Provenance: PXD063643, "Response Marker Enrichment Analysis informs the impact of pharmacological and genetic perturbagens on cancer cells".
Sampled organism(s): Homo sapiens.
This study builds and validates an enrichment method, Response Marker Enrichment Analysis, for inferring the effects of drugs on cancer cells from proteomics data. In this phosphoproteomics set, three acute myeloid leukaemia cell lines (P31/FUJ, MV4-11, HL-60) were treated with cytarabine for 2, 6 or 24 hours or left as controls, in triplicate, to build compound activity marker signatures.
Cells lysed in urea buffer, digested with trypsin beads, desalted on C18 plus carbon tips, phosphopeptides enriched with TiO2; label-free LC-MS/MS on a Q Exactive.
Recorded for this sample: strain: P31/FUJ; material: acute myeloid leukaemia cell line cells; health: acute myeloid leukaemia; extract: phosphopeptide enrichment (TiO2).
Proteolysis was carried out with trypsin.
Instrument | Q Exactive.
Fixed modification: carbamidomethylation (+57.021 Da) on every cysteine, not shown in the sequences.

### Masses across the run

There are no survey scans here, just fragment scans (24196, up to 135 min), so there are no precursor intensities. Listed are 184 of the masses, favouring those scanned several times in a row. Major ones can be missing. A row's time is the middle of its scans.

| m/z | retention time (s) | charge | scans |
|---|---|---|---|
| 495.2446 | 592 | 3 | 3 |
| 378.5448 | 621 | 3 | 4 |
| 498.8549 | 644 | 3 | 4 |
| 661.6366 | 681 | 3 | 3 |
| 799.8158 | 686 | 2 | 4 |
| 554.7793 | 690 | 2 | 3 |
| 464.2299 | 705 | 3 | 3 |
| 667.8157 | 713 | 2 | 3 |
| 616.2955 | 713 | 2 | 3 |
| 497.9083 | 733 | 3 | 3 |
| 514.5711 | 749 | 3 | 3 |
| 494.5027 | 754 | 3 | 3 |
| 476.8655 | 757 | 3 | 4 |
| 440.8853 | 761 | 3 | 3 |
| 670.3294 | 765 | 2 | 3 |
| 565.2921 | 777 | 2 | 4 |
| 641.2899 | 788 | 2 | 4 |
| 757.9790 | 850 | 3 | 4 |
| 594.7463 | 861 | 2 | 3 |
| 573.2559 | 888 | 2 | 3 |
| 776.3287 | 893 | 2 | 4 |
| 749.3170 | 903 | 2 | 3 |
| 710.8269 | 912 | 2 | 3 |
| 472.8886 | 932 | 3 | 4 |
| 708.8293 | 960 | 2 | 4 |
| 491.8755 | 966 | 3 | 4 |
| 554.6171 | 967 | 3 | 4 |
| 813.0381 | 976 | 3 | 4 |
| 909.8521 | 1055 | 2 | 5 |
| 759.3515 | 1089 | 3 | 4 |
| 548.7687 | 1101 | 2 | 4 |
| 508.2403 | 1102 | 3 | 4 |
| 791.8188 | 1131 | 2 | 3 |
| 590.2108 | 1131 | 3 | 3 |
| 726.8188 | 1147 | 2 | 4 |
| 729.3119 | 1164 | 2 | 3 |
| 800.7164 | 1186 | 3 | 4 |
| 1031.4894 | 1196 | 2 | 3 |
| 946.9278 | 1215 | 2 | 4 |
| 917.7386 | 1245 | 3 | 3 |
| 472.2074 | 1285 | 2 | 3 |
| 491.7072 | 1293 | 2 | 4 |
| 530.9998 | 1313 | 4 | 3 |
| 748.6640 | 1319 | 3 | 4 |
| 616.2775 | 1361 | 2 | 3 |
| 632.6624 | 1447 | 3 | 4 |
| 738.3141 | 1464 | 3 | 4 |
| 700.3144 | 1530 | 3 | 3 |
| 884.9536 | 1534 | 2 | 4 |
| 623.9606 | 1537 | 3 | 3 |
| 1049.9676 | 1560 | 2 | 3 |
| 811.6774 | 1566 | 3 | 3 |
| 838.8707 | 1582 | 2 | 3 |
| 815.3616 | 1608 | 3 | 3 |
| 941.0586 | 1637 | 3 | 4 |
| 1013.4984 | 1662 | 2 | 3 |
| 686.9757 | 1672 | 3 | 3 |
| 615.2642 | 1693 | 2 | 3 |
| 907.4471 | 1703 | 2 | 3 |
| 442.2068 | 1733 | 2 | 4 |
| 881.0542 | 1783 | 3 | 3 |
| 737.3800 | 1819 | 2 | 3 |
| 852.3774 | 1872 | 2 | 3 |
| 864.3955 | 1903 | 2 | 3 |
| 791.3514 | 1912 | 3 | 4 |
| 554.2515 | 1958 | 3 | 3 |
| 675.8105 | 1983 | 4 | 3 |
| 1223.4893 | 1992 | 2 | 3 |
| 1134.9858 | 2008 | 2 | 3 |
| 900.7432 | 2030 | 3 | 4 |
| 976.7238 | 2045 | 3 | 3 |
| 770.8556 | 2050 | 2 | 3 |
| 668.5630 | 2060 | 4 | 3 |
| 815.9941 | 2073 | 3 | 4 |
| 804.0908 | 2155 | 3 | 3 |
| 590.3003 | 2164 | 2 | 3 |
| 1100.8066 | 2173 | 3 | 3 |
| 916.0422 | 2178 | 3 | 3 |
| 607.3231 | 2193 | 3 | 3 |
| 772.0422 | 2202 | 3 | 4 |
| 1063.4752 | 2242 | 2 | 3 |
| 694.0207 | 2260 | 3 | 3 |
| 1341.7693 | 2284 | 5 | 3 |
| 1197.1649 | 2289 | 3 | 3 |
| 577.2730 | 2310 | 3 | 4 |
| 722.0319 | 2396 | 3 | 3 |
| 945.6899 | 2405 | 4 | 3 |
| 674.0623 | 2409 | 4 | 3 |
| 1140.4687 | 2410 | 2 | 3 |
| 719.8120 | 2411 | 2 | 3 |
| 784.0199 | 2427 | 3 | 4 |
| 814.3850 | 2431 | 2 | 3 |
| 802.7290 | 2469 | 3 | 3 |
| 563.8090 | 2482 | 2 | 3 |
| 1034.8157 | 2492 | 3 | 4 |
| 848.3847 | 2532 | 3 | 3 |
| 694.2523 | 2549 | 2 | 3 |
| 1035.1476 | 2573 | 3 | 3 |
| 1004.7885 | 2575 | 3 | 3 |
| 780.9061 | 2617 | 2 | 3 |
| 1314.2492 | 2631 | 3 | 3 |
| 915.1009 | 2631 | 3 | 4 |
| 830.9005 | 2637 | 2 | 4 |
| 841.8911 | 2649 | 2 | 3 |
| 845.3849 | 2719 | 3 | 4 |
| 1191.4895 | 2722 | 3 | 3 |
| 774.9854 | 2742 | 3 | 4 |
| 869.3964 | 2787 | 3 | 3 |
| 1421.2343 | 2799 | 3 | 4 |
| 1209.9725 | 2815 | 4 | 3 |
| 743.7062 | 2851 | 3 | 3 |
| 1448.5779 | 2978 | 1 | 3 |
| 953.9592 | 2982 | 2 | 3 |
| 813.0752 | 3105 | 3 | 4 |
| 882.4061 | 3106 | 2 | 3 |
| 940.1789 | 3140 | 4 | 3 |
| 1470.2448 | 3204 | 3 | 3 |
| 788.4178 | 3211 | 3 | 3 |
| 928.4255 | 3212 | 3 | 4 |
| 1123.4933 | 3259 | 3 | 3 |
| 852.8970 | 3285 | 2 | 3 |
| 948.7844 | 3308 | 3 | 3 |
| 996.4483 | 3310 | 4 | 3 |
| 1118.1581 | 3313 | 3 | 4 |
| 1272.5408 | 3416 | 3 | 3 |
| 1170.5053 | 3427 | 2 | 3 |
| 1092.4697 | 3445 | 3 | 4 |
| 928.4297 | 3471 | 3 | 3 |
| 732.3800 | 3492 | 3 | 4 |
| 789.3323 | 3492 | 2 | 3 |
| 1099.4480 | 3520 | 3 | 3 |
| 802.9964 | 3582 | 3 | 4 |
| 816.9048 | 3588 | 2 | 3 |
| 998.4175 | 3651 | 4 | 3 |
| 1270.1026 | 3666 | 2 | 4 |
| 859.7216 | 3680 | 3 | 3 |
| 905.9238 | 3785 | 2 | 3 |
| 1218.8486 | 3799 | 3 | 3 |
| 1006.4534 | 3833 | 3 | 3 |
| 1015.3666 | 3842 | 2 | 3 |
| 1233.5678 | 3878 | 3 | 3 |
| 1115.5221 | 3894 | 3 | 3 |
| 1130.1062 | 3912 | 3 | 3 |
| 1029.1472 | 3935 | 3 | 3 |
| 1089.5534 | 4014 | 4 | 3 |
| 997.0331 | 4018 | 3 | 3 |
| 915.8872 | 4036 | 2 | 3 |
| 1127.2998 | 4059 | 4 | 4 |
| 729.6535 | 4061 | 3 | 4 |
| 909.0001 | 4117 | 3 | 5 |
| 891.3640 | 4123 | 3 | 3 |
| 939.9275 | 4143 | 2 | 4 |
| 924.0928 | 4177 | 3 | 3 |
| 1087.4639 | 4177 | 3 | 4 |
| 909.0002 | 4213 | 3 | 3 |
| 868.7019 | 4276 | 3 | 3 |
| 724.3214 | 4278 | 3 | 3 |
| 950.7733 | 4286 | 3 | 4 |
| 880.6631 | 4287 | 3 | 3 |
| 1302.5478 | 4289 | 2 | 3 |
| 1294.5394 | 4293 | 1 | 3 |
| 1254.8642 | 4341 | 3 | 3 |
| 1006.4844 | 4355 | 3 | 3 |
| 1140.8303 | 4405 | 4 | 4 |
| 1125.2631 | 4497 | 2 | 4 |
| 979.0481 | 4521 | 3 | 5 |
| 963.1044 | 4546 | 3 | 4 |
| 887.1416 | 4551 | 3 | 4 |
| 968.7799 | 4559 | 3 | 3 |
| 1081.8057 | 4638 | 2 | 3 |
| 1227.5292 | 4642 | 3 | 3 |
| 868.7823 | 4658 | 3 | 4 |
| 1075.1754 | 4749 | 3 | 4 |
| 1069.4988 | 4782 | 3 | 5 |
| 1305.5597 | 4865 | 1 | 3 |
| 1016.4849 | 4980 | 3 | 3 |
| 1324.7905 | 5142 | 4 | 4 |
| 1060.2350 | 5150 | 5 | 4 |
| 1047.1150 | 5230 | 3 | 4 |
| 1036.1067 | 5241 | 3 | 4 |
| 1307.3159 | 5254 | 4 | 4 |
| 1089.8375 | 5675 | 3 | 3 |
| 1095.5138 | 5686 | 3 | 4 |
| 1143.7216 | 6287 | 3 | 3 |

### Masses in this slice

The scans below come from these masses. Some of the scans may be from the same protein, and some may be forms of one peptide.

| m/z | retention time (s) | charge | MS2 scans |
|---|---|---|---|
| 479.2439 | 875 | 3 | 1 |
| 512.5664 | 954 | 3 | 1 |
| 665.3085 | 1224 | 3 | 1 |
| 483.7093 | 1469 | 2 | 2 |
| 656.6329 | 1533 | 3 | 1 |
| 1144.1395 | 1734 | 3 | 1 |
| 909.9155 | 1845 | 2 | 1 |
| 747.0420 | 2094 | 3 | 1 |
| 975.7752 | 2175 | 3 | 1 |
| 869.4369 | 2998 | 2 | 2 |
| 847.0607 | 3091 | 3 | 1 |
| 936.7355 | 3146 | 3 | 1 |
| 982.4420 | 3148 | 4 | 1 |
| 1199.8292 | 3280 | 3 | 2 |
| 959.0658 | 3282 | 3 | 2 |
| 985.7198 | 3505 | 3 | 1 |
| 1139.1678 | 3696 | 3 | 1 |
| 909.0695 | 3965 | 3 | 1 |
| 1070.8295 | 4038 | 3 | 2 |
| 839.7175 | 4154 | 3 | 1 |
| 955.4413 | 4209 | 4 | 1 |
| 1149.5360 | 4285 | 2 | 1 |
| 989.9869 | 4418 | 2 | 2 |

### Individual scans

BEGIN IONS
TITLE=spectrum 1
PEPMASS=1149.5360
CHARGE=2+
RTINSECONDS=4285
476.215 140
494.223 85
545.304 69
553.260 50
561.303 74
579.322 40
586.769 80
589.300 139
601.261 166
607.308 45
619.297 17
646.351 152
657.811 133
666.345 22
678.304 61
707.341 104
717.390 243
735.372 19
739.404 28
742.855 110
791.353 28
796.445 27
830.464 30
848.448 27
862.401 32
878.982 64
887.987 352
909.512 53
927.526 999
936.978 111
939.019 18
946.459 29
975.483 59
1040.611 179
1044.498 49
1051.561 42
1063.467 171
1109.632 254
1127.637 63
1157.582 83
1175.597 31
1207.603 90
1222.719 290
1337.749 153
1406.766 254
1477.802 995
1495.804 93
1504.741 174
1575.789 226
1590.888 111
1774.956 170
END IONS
Explained peaks: 545.304 = y4, 646.351 = y5 +T, 717.390 = y6 +A, 830.464 = y7 +I, 927.526 = y8 +P, 1040.611 = y9 +L, 1207.603 = y10 +S[+79.9663], 909.512 = y8-18, 1109.632 = y10-98, 1222.719 = y11-98, 1337.749 = y12-98, 1504.741 = y13-98, 1575.789 = y14-98, 936.978 = y17-98^2+, 494.223 = b5-18, 607.308 = b6-18
Top candidate: EPTPSIAS[+79.9663]DIS[+79.9663]LPIATQELR (prob. 80%); alternatively EPTPS[+79.9663]IASDIS[+79.9663]LPIATQELR (prob. 10%)
Protein: Extended synaptotagmin-2 (ESYT2, A0FGR8)

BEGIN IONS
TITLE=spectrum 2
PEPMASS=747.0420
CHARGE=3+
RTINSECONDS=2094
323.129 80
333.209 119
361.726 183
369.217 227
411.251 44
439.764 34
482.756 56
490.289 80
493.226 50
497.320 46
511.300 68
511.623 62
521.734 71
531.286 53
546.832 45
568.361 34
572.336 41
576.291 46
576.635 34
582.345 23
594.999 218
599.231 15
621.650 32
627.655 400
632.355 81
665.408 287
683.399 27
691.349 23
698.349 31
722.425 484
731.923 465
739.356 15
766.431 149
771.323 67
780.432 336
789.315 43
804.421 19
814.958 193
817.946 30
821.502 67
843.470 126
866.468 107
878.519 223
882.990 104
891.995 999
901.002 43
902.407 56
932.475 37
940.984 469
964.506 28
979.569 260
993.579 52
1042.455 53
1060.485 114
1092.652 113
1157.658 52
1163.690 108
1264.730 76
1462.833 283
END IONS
Explained peaks: 497.320 = y4, 568.361 = y5 +A, 665.408 = y6 +P, 333.209 = y6^2+, 722.425 = y7 +G, 361.726 = y7^2+, 821.502 = y8 +V, 411.251 = y8^2+, 878.519 = y9 +G, 439.764 = y9^2+, 979.569 = y10 +T, 490.289 = y10^2+, 1092.652 = y11 +L, 546.832 = y11^2+, 1163.690 = y12 +A, 582.345 = y12^2+, 1264.730 = y13 +T, 683.399 = y14^2+ +T, 1462.833 = y15 +P, 731.923 = y15^2+, 940.984 = y19^2+, 627.655 = y19^3+, 766.431 = y16-98^2+, 814.958 = y17-98^2+, 843.470 = y18-98^2+, 891.995 = y19-98^2+, 932.475 = y19-17^2+
Top candidate: ETQPGPS[+79.9663]PTTALTGVGPAKPPR (prob. 99%)
Protein: Ras-related protein Rab-44 (RAB44, Q7Z6P3)

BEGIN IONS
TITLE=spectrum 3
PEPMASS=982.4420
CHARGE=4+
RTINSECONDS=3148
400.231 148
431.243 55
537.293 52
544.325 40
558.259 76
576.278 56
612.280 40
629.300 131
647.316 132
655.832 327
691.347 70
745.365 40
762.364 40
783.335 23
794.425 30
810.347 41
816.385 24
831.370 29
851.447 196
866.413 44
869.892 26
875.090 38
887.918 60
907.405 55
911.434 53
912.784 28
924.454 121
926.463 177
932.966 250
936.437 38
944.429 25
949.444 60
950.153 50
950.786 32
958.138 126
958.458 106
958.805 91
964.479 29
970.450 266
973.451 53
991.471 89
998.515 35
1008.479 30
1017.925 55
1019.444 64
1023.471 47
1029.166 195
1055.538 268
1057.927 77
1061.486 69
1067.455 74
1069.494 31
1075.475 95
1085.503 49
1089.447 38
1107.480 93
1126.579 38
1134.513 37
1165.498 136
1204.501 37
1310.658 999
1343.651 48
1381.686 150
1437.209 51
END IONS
Explained peaks: 400.231 = y4, 537.293 = y5 +H, 794.425 = y8 +GSL, 851.447 = y9 +G, 998.515 = y10 +F, 1055.538 = y11 +G, 1126.579 = y12 +A, 1310.658 = y14 +PS, 655.832 = y14^2+, 1381.686 = y15 +A, 691.347 = y15^2+, 926.463 = y19^2+, 1023.471 = y29^3+, 576.278 = b6, 647.316 = b7 +A, 558.259 = b6-18, 629.300 = b7-18
Top candidate: AAFGTQAPDPGS[+79.9663]TES[+79.9663]LQEKPMEIAPSAGFGGSLHPGAR (prob. 40%); alternatively AAFGTQAPDPGST[+79.9663]ES[+79.9663]LQEKPMEIAPSAGFGGSLHPGAR (prob. 25%); alternatively AAFGTQAPDPGS[+79.9663]T[+79.9663]ESLQEKPMEIAPSAGFGGSLHPGAR (prob. 20%)
Protein: Serine/threonine-protein kinase ULK1 (ULK1, O75385)

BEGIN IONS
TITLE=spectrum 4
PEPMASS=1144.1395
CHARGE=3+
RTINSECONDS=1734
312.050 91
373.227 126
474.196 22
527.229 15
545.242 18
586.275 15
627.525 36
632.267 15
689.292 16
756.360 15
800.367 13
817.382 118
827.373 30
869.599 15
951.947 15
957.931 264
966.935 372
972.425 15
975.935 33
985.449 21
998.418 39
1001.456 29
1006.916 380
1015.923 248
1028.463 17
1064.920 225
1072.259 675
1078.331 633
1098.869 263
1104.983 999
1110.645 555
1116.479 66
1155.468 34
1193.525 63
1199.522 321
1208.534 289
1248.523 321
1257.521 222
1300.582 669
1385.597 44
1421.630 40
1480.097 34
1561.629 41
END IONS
Explained peaks: 1064.920 = y20^2+, 474.196 = b4, 545.242 = b5 +A, 632.267 = b6 +S, 689.292 = b7 +G, 817.382 = b8 +K, 1001.456 = b10 +PS, 1300.582 = b13 +PSD, 1561.629 = y14-17, 1015.923 = y20-98^2+, 1257.521 = y25-98^2+, 527.229 = b5-18, 800.367 = b8-17, 1155.468 = b23-18^2+
Top candidate: WSAEASGKPSPSDPGS[+79.9663]GTATMMNSSSRGSS[+79.9663]PTR isolated at M+2 (prob. 10%); alternatively WSAEASGKPSPSDPGSGTATMMNSSS[+79.9663]RGSS[+79.9663]PTR isolated at M+2 (prob. 5%); alternatively WSAEASGKPSPSDPGSGTATMMNSS[+79.9663]SRGSS[+79.9663]PTR isolated at M+2 (prob. 5%); alternatively WSAEASGKPSPSDPGSGTATMMNS[+79.9663]SSRGSS[+79.9663]PTR isolated at M+2 (prob. 5%); alternatively other (prob. 75%)
Protein: Transport and Golgi organization protein 1 homolog (MIA3, Q5JRA6), if the peptide is right

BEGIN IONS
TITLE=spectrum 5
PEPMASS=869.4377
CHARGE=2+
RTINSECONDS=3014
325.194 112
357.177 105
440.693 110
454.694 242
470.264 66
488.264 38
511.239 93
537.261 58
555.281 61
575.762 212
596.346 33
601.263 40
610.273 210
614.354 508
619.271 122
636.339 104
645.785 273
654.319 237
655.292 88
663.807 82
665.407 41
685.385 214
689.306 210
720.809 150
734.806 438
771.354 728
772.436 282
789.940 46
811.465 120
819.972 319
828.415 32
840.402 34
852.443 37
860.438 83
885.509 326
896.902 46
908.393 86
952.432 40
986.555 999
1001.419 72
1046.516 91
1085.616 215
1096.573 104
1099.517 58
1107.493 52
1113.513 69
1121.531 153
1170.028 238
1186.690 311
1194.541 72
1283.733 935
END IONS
Explained peaks: 614.354 = y6, 685.385 = y7 +A, 885.509 = y9 +LS, 986.555 = y10 +T, 1085.616 = y11 +V, 1186.690 = y12 +T, 1283.733 = y13 +P, 596.346 = y6-18, 357.177 = b4-98, 555.281 = b6-98, 860.438 = precursor-18^2+
Top candidate: S[+79.9663]LSSPTVTLSAPLEGAK (prob. 45%); alternatively SLSS[+79.9663]PTVTLSAPLEGAK (prob. 30%); alternatively SLS[+79.9663]SPTVTLSAPLEGAK (prob. 15%)
Protein: E3 ubiquitin-protein ligase NEDD4-like (NEDD4L, Q96PU5)

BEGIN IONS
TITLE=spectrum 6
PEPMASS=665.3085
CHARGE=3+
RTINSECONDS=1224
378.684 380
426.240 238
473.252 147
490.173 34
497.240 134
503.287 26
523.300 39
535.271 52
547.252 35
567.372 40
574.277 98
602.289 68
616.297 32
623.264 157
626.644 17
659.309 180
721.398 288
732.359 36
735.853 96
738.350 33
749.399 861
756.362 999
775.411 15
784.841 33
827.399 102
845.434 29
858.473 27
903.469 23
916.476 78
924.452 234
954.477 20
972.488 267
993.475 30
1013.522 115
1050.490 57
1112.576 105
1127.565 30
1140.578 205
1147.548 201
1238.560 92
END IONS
Explained peaks: 473.252 = y5, 602.289 = y6 +E, 659.309 = y7 +G, 756.362 = y8 +P, 378.684 = y8^2+, 827.399 = y9 +A, 924.452 = y10 +P, 623.264 = y13^2+ +PGS[+79.9663], 784.841 = y16^2+ +PPE, 426.240 = b4, 523.300 = b5 +P, 749.399 = b7 +PE, 903.469 = b9 +PG, 1238.560 = b12 +S[+79.9663]PA, 738.350 = y8-18, 993.475 = y11-98, 497.240 = y11-98^2+, 1050.490 = y12-98, 1147.548 = y13-98, 574.277 = y13-98^2+, 735.853 = y16-98^2+, 732.359 = b7-17, 972.488 = b10-98, 535.271 = b11-98^2+, 1140.578 = b12-98, 721.398 = a7, 490.173 = PGS[+79.9663]PA internal
Top candidate: RTPAPPEPGS[+79.9663]PAPGEGPSGR (prob. 99%)
Protein: TCF3 fusion partner (TFPT, P0C1Z6)
Probably co-isolated: NSNPALNDNLEK, charge 2, m/z 664.83; its peaks: 845.434 = y7, 916.476 = y8, 1013.522 = y9, 1127.565 = y10

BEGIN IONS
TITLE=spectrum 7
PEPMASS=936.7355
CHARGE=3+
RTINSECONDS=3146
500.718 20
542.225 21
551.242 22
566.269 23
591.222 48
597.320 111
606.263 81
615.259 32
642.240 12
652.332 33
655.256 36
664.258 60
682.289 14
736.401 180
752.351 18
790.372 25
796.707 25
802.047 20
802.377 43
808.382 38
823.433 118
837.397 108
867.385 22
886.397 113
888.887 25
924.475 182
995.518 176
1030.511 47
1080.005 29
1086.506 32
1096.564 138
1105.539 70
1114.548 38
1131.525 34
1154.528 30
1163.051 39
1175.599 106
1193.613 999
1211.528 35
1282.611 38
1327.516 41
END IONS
Explained peaks: 736.401 = y6, 823.433 = y7 +S, 924.475 = y8 +T, 995.518 = y9 +A, 1096.564 = y10 +T, 1193.613 = y11 +P, 597.320 = y11^2+, 1080.005 = y19^2+, 1175.599 = y11-18, 652.332 = y12-18^2+, 1163.051 = y21-98^2+
Top candidate: [+42.0106]-MDPPS[+79.9663]PSRTS[+79.9663]QTQPTATSPLTSYR (prob. 35%); alternatively [+42.0106]-MDPPS[+79.9663]PS[+79.9663]RTSQTQPTATSPLTSYR (prob. 20%); alternatively [+42.0106]-MDPPS[+79.9663]PSRT[+79.9663]SQTQPTATSPLTSYR (prob. 15%); alternatively [+42.0106]-MDPPS[+79.9663]PSRTSQT[+79.9663]QPTATSPLTSYR (prob. 10%); alternatively other (prob. 20%)
Protein: RAS protein activator like-3 (RASAL3, Q86YV0)

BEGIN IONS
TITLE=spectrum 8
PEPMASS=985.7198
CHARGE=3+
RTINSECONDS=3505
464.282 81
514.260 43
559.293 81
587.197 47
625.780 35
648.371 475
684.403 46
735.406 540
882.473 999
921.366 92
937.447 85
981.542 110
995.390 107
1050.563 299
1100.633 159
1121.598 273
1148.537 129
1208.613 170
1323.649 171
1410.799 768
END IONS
Explained peaks: 464.282 = y4, 648.371 = y6 +PS, 735.406 = y7 +S, 882.473 = y8 +F, 981.542 = y9 +V, 1148.537 = y10 +S[+79.9663], 995.390 = b9, 1050.563 = y10-98, 1121.598 = y11-98, 1323.649 = y13-98, 587.197 = b6-18
Top candidate: SEDDSAKFDS[+79.9663]NEEDSAS[+79.9663]VFSPSFGLK (prob. 55%); alternatively S[+79.9663]EDDSAKFDSNEEDSAS[+79.9663]VFSPSFGLK (prob. 15%); alternatively SEDDS[+79.9663]AKFDSNEEDSAS[+79.9663]VFSPSFGLK (prob. 15%); alternatively other (prob. 15%)
Protein: DNA topoisomerase 2-beta (TOP2B, Q02880)

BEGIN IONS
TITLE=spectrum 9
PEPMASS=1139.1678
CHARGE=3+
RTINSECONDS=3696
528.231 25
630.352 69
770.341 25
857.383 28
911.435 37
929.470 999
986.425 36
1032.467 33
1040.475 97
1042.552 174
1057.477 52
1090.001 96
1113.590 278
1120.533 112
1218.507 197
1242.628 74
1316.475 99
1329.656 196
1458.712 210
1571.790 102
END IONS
Explained peaks: 630.352 = y6, 929.470 = y9 +PSD, 1042.552 = y10 +L, 1113.590 = y11 +A, 1242.628 = y12 +E, 1329.656 = y13 +S, 1458.712 = y14 +E, 1571.790 = y15 +I, 1316.475 = b12, 1218.507 = b12-98, 528.231 = PDDTV internal
Top candidate: S[+79.9663]PGKAEAES[+79.9663]DALPDDTVIESEALPSDIAAEAR isolated at M+1 (prob. 90%)
Protein: ATP-dependent RNA helicase DDX24 (DDX24, Q9GZR7)

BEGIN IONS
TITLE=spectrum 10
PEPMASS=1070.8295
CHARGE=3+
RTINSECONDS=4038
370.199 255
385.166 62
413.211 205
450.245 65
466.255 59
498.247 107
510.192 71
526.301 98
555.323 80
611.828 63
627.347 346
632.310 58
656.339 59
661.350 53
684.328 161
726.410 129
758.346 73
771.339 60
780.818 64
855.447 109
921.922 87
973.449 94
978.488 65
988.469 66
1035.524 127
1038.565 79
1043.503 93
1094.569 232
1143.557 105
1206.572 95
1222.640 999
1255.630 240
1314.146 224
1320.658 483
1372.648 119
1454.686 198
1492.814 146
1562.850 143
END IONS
Explained peaks: 413.211 = y3 +HEK, 526.301 = y4 +I, 627.347 = y5 +T, 726.410 = y6 +V, 855.447 = y7 +E, 632.310 = y10^2+ +S[+79.9663]LQ, 1222.640 = y11-98, 611.828 = y11-98^2+, 661.350 = y12-98^2+, 1562.850 = y15-98, 1035.524 = b9-98
Top candidate: QLQPAS[+79.9663]ELWSSDGAAGLVGS[+79.9663]LQEVTIHEK (prob. 45%); alternatively QLQPASELWSS[+79.9663]DGAAGLVGS[+79.9663]LQEVTIHEK (prob. 25%); alternatively QLQPASELWS[+79.9663]SDGAAGLVGS[+79.9663]LQEVTIHEK (prob. 20%)
Protein: Anaphase-promoting complex subunit 1 (ANAPC1, Q9H1A4)

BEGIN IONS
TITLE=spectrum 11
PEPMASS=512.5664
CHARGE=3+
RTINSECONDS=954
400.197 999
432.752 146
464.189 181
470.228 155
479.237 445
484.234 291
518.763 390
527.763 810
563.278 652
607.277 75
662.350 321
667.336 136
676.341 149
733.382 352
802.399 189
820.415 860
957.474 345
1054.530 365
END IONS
Explained peaks: 563.278 = y6, 662.350 = y7 +V, 733.382 = y8 +A, 820.415 = y9 +S, 957.474 = y10 +H, 479.237 = y10^2+, 1054.530 = y11 +P, 527.763 = y11^2+, 802.399 = y9-18, 470.228 = y10-18^2+, 518.763 = y11-18^2+, 676.341 = y14-17^2+
Top candidate: S[+79.9663]NSLPHSAVSNAGSK (prob. 75%); alternatively SNS[+79.9663]LPHSAVSNAGSK (prob. 10%)
Protein: WD repeat-containing protein 20 (WDR20, Q8TBZ3)

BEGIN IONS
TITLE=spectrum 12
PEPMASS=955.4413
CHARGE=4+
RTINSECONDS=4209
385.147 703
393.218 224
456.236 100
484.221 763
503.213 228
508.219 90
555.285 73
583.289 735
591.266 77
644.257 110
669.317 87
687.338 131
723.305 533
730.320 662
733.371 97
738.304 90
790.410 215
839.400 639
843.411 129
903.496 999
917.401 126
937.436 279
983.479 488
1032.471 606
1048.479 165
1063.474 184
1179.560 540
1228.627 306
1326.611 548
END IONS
Explained peaks: 903.496 = y9, 839.400 = y16^2+, 1032.471 = y20^2+, 738.304 = b6, 790.410 = y16-98^2+, 983.479 = y20-98^2+
Top candidate: QIS[+79.9663]ISEPQAFLFGQEPSSDPDGAPRT[+79.9663]PPGVTFSAK (prob. 25%); alternatively QISIS[+79.9663]EPQAFLFGQEPSSDPDGAPRT[+79.9663]PPGVTFSAK (prob. 25%); alternatively other (prob. 50%)
Protein: Ras-related protein Rab-44 (RAB44, Q7Z6P3), if the peptide is right

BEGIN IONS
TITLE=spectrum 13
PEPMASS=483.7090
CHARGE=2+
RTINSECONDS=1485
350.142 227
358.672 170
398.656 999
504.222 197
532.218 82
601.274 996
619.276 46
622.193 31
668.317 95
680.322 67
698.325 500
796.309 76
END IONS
Explained peaks: 796.309 = y6, 398.656 = y6^2+, 532.218 = b5, 504.222 = y4-98, 601.274 = y5-98, 698.325 = y6-98, 622.193 = PPS[+79.9663]ME internal
Top candidate: GLPPS[+79.9663]MER (prob. 90%)
Protein: RNA-binding motif protein, X chromosome (RBMX, P38159)

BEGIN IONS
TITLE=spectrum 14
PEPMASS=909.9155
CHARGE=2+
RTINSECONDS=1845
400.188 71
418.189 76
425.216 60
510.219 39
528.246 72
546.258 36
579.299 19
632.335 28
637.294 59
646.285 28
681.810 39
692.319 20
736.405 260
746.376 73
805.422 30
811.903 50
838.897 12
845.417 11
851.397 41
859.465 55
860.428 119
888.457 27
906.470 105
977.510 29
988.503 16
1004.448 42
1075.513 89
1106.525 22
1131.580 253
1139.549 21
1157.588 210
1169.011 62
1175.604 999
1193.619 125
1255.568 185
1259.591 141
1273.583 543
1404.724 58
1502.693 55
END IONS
Explained peaks: 425.216 = y3 +SYR, 736.405 = y6 +PLT, 1004.448 = y8 +TS[+79.9663], 1273.583 = y11 +PTA, 637.294 = y11^2+, 1502.693 = y13 +TQ, 418.189 = b4, 546.258 = b5 +Q, 805.422 = y7-98, 906.470 = y8-98, 977.510 = y9-98, 1175.604 = y11-98, 1255.568 = y11-18, 692.319 = y12-18^2+, 1404.724 = y13-98, 400.188 = b4-18, 528.246 = b5-18
Top candidate: TSQTQPTATS[+79.9663]PLTSYR (prob. 90%); alternatively TSQTQPTAT[+79.9663]SPLTSYR (prob. 5%)
Protein: RAS protein activator like-3 (RASAL3, Q86YV0)

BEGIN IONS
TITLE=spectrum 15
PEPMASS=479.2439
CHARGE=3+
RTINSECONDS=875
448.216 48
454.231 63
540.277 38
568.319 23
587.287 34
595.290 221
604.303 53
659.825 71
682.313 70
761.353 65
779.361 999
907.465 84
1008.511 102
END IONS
Explained peaks: 448.216 = y4, 595.290 = y5 +F, 682.313 = y6 +S, 779.361 = y7 +P, 907.465 = y8 +K, 454.231 = y8^2+, 1008.511 = y9 +T, 540.277 = y10^2+ +A, 604.303 = y11^2+ +Q, 761.353 = y7-18, 659.825 = y12-18^2+
Top candidate: VEQATKPSFESGR (prob. 99%)
Protein: RNA-binding motif protein, X chromosome (RBMX, P38159)

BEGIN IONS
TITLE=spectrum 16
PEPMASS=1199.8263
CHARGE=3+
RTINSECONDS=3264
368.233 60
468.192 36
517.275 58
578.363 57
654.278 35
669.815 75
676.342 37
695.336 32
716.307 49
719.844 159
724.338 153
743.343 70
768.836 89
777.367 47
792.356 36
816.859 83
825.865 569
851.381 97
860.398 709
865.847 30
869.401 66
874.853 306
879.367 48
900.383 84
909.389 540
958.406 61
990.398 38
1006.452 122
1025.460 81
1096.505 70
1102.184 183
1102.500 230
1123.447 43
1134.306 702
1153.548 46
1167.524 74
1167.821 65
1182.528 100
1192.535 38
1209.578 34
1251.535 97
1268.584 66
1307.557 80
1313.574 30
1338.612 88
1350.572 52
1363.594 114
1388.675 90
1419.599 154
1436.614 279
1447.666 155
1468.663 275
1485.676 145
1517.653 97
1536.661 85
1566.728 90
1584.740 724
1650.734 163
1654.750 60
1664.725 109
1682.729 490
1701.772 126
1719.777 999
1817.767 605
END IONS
Explained peaks: 468.192 = y4, 716.307 = y6 +TF, 879.367 = y7 +Y, 1123.447 = y9 +DE, 1251.535 = y10 +K, 1536.661 = y13 +GLD, 768.836 = y13^2+, 676.342 = b6, 1006.452 = b9 +TND, 1192.535 = b11 +GE, 1307.557 = b12 +D, 654.278 = b12^2+, 1436.614 = b13 +E, 1682.729 = b15 +FV, 517.275 = y5-98, 990.398 = y8-18, 1025.460 = y9-98, 1153.548 = y10-98, 1268.584 = y11-98, 719.844 = y13-98^2+, 777.367 = y14-98^2+, 1817.767 = y16-98, 909.389 = y16-98^2+, 1517.653 = y27-98^2+, 368.233 = b4-98, 578.363 = b6-98, 1209.578 = b12-98, 1338.612 = b13-98, 669.815 = b13-98^2+, 1485.676 = b14-98, 743.343 = b14-98^2+, 1584.740 = b15-98, 1664.725 = b15-18, 1654.750 = a15
Top candidate: VKAS[+79.9663]PITNDGEDEFVPS[+79.9663]DGLDKDEYTFS[+79.9663]PGK (prob. 85%); alternatively other (prob. 15%)
Protein: DNA topoisomerase 2-beta (TOP2B, Q02880)

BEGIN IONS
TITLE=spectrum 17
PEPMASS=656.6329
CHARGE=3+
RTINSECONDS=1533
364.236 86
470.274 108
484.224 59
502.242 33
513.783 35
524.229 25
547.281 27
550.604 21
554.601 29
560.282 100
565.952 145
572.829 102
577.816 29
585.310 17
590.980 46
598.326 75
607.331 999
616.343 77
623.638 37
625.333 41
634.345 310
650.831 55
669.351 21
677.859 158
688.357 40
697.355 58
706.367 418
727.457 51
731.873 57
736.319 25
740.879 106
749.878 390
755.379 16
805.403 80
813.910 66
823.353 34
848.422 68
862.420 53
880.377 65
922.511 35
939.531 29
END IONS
Explained peaks: 727.457 = y6, 364.236 = y6^2+, 939.531 = y8 +PD, 470.274 = y8^2+, 513.783 = y9^2+ +S, 634.345 = y12^2+ +GPS, 677.859 = y13^2+ +S, 706.367 = y14^2+ +G, 749.878 = y15^2+ +S, 813.910 = y16^2+ +Q, 922.511 = y8-17, 625.333 = y12-18^2+, 669.351 = y13-17^2+, 697.355 = y14-18^2+, 740.879 = y15-18^2+, 805.403 = y16-17^2+, 848.422 = y17-98^2+
Top candidate: SSS[+79.9663]QSGSGPSSPDSVLRPR (prob. 75%); alternatively S[+79.9663]SSQSGSGPSSPDSVLRPR (prob. 15%); alternatively SS[+79.9663]SQSGSGPSSPDSVLRPR (prob. 10%)
Protein: Leucine-rich repeat and calponin homology domain-containing protein 4 (LRCH4, O75427)

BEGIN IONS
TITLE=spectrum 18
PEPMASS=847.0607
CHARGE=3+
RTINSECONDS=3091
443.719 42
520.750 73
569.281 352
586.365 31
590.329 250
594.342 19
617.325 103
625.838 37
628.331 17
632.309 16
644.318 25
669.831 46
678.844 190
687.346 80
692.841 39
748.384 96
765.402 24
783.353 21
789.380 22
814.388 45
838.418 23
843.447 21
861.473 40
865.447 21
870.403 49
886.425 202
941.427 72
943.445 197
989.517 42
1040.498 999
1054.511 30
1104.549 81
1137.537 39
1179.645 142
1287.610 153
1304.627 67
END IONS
Explained peaks: 617.325 = y5, 789.380 = y7 +GD, 886.425 = y8 +P, 443.719 = y8^2+, 943.445 = y9 +G, 1040.498 = y10 +P, 520.750 = y10^2+, 1137.537 = y11 +P, 569.281 = y11^2+, 765.402 = b6, 632.309 = y13-98^2+, 748.384 = b6-17, 861.473 = b7-17, 989.517 = b8-17, 1104.549 = b9-17, 1304.627 = b12-98, 814.388 = precursor-98^3+
Top candidate: QLLHLCLQDGGS[+79.9663]PPGPGDLAEER (prob. 90%)
Protein: Signal-induced proliferation-associated protein 1 (SIPA1, Q96FS4)

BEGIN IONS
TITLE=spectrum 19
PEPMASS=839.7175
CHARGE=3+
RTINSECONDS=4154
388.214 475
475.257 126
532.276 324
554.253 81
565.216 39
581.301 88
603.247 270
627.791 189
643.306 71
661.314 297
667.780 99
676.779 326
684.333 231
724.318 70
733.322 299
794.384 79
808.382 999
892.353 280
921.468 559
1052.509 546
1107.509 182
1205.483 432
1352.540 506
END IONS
Explained peaks: 388.214 = y4, 475.257 = y5 +S, 532.276 = y6 +G, 661.314 = y7 +E, 808.382 = y8 +F, 921.468 = y9 +L, 1052.509 = y10 +M, 565.216 = b5, 892.353 = b8 +PTE, 1205.483 = b11 +PTD, 603.247 = b11^2+, 1352.540 = b12 +F, 676.779 = b12^2+, 733.322 = b13^2+ +L, 643.306 = y7-18, 794.384 = b8-98, 1107.509 = b11-98, 554.253 = b11-98^2+, 627.791 = b12-98^2+, 667.780 = b12-18^2+, 684.333 = b13-98^2+, 724.318 = b13-18^2+, 581.301 = PRPTE internal
Top candidate: SGS[+79.9663]PRPTEPTDFLMLFEGSPSGK (prob. 80%); alternatively S[+79.9663]GSPRPTEPTDFLMLFEGSPSGK (prob. 10%)
Protein: Centrosomal protein of 131 kDa (CEP131, Q9UPN4)

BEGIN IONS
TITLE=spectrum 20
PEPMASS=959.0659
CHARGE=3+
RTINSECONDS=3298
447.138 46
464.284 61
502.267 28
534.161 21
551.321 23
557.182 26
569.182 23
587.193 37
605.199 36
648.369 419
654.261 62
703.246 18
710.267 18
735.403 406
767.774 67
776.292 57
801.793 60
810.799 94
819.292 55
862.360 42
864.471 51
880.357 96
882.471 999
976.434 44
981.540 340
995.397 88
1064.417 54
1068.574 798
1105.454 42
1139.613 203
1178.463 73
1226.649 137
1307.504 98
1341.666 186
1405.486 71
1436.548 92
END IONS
Explained peaks: 464.284 = y4, 551.321 = y5 +S, 648.369 = y6 +P, 735.403 = y7 +S, 882.471 = y8 +F, 981.540 = y9 +V, 1068.574 = y10 +S, 1139.613 = y11 +A, 1226.649 = y12 +S, 1341.666 = y13 +D, 447.138 = b4, 534.161 = b5 +S, 605.199 = b6 +A, 880.357 = b8 +KF, 995.397 = b9 +D, 1405.486 = b12 +S[+79.9663]NE, 703.246 = b12^2+, 767.774 = b13^2+ +E, 864.471 = y8-18, 587.193 = b6-18, 862.360 = b8-18, 1064.417 = b10-98, 1178.463 = b11-98, 1307.504 = b12-98, 654.261 = b12-98^2+, 1436.548 = b13-98, 776.292 = b14-98^2+, 502.267 = PSFGL internal
Top candidate: SEDDSAKFDS[+79.9663]NEEDSASVFSPSFGLK (prob. 98%)
Protein: DNA topoisomerase 2-beta (TOP2B, Q02880)

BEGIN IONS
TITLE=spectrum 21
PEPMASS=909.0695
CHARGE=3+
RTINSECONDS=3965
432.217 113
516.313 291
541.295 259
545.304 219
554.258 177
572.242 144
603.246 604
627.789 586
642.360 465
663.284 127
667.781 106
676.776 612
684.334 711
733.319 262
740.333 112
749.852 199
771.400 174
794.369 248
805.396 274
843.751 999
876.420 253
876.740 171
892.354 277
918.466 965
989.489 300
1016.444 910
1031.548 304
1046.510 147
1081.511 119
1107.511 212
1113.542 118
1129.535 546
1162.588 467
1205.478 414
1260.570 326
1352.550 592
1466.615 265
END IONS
Explained peaks: 516.313 = y5, 740.333 = y7 +GS[+79.9663], 1016.444 = y9 +FE, 1129.535 = y10 +L, 1260.570 = y11 +M, 892.354 = b8, 1205.478 = b11 +PTD, 603.246 = b11^2+, 1352.550 = b12 +F, 676.776 = b12^2+, 733.319 = b13^2+ +L, 642.360 = y7-98, 771.400 = y8-98, 918.466 = y9-98, 1031.548 = y10-98, 1162.588 = y11-98, 794.369 = b8-98, 1107.511 = b11-98, 554.258 = b11-98^2+, 627.789 = b12-98^2+, 667.781 = b12-18^2+, 684.334 = b13-98^2+, 749.852 = b14-98^2+, 876.420 = precursor-98^3+
Top candidate: SGS[+79.9663]PRPTEPTDFLMLFEGS[+79.9663]PSGKK (prob. 50%); alternatively S[+79.9663]GSPRPTEPTDFLMLFEGS[+79.9663]PSGKK (prob. 30%); alternatively SGSPRPT[+79.9663]EPTDFLMLFEGS[+79.9663]PSGKK (prob. 10%)
Protein: Centrosomal protein of 131 kDa (CEP131, Q9UPN4)

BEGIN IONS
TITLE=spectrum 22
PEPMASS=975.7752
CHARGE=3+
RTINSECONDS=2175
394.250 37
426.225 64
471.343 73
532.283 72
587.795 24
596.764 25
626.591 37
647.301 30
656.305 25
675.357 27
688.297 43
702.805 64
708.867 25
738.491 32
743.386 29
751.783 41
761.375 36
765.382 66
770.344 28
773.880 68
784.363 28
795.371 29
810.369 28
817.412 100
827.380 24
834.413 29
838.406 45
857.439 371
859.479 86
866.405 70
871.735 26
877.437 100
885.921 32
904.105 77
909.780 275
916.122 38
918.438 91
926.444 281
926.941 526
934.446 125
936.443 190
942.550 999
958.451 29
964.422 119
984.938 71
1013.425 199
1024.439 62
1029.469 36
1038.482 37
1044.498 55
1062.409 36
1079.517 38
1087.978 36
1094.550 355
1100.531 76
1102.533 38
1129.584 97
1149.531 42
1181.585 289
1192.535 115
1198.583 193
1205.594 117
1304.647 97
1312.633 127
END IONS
Explained peaks: 532.283 = y4, 647.301 = y5 +D, 857.439 = y7 +PI, 1024.439 = y8 +S[+79.9663], 1192.535 = y10 +PA, 596.764 = y10^2+, 827.380 = y14^2+, 866.405 = b15^2+, 926.444 = y8-98, 1094.550 = y10-98, 1181.585 = y11-98, 1312.633 = y12-98, 859.479 = b8-98, 773.880 = b14-98^2+, 817.412 = b15-98^2+, 984.938 = b18-98^2+, 688.297 = PSEDKM internal
Top candidate: T[+79.9663]PNLVKHSPSEDKMSPAS[+79.9663]PIDDIER isolated at M+2 (prob. 50%); alternatively TPNLVKHS[+79.9663]PSEDKMSPAS[+79.9663]PIDDIER isolated at M+2 (prob. 35%); alternatively other (prob. 15%)
Protein: ELL-associated factor 2 (EAF2, Q96CJ1)

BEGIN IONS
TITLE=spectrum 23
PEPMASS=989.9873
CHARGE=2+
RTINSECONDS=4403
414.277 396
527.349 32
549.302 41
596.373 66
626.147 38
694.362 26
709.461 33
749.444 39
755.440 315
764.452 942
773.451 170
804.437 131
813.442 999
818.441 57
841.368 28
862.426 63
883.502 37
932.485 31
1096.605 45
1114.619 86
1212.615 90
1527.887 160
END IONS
Explained peaks: 414.277 = y4, 527.349 = y5 +L, 694.362 = y6 +S[+79.9663], 596.373 = y6-98, 709.461 = y7-98
Top candidate: QQPPLGPSS[+79.9663]SLLS[+79.9663]LPGLK (prob. 20%); alternatively QQPPLGPSSS[+79.9663]LLS[+79.9663]LPGLK (prob. 20%); alternatively QQPPLGPS[+79.9663]SSLLS[+79.9663]LPGLK (prob. 20%); alternatively other (prob. 40%)
Protein: TBC1 domain family member 10B (TBC1D10B, Q4KMP7), if the peptide is right

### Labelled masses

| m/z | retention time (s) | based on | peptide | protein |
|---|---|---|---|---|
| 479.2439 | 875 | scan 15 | VEQATKPSFESGR | RBMX |
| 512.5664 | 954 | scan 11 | S[+79.9663]NSLPHSAVSNAGSK (site uncertain) | WDR20 |
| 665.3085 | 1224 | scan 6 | RTPAPPEPGS[+79.9663]PAPGEGPSGR | TFPT |
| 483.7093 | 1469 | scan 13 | GLPPS[+79.9663]MER | RBMX |
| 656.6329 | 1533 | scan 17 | SSS[+79.9663]QSGSGPSSPDSVLRPR (site uncertain) | LRCH4 |
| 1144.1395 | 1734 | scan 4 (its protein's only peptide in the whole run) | WSAEASGKPSPSDPGS[+79.9663]GTATMMNSSSRGSS[+79.9663]PTR isolated at M+2 (only a guess) | MIA3, if the peptide is right (rests on one peptide) |
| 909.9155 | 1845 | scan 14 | TSQTQPTATS[+79.9663]PLTSYR (site uncertain) | RASAL3 |
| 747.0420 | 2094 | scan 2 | ETQPGPS[+79.9663]PTTALTGVGPAKPPR | RAB44 |
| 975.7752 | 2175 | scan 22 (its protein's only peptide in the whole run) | T[+79.9663]PNLVKHSPSEDKMSPAS[+79.9663]PIDDIER isolated at M+2 (site uncertain) | EAF2 (rests on one peptide) |
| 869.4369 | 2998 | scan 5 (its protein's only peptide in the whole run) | S[+79.9663]LSSPTVTLSAPLEGAK (site uncertain) | NEDD4L (rests on one peptide) |
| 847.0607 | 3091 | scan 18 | QLLHLCLQDGGS[+79.9663]PPGPGDLAEER | SIPA1 |
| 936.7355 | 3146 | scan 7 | [+42.0106]-MDPPS[+79.9663]PSRTS[+79.9663]QTQPTATSPLTSYR (site uncertain) | RASAL3 |
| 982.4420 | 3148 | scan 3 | AAFGTQAPDPGS[+79.9663]TES[+79.9663]LQEKPMEIAPSAGFGGSLHPGAR (site uncertain) | ULK1 |
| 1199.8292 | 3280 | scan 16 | VKAS[+79.9663]PITNDGEDEFVPS[+79.9663]DGLDKDEYTFS[+79.9663]PGK | TOP2B |
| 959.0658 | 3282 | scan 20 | SEDDSAKFDS[+79.9663]NEEDSASVFSPSFGLK | TOP2B |
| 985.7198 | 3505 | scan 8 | SEDDSAKFDS[+79.9663]NEEDSAS[+79.9663]VFSPSFGLK (site uncertain) | TOP2B |
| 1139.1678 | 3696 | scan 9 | S[+79.9663]PGKAEAES[+79.9663]DALPDDTVIESEALPSDIAAEAR isolated at M+1 | DDX24 |
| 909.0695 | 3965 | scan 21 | SGS[+79.9663]PRPTEPTDFLMLFEGS[+79.9663]PSGKK (site uncertain) | CEP131 |
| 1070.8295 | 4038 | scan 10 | QLQPAS[+79.9663]ELWSSDGAAGLVGS[+79.9663]LQEVTIHEK (site uncertain) | ANAPC1 |
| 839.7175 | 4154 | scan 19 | SGS[+79.9663]PRPTEPTDFLMLFEGSPSGK (site uncertain) | CEP131 |
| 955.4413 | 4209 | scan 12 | QIS[+79.9663]ISEPQAFLFGQEPSSDPDGAPRT[+79.9663]PPGVTFSAK (only a guess) | RAB44, if the peptide is right |
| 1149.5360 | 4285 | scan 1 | EPTPSIAS[+79.9663]DIS[+79.9663]LPIATQELR (site uncertain) | ESYT2 |
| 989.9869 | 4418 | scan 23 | QQPPLGPSS[+79.9663]SLLS[+79.9663]LPGLK (only a guess) | TBC1D10B, if the peptide is right |

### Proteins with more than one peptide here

- Scans 7 and 14: 2 peptides of RAS protein activator like-3 (RASAL3, Q86YV0). These scans cover residues 1-24 of its 1011 residues.
- Scans 8, 16 and 20: 2 peptides of DNA topoisomerase 2-beta (TOP2B, Q02880). These scans cover residues 1397-1427 and 1457-1482 of its 1626 residues.
- Scans 13 and 15: 2 peptides of RNA-binding motif protein, X chromosome (RBMX, P38159). These scans cover residues 81-93 and 348-355 of its 391 residues.
- Scans 19 and 21: 2 peptides of Centrosomal protein of 131 kDa (CEP131, Q9UPN4). These scans cover residues 87-110 of its 1083 residues.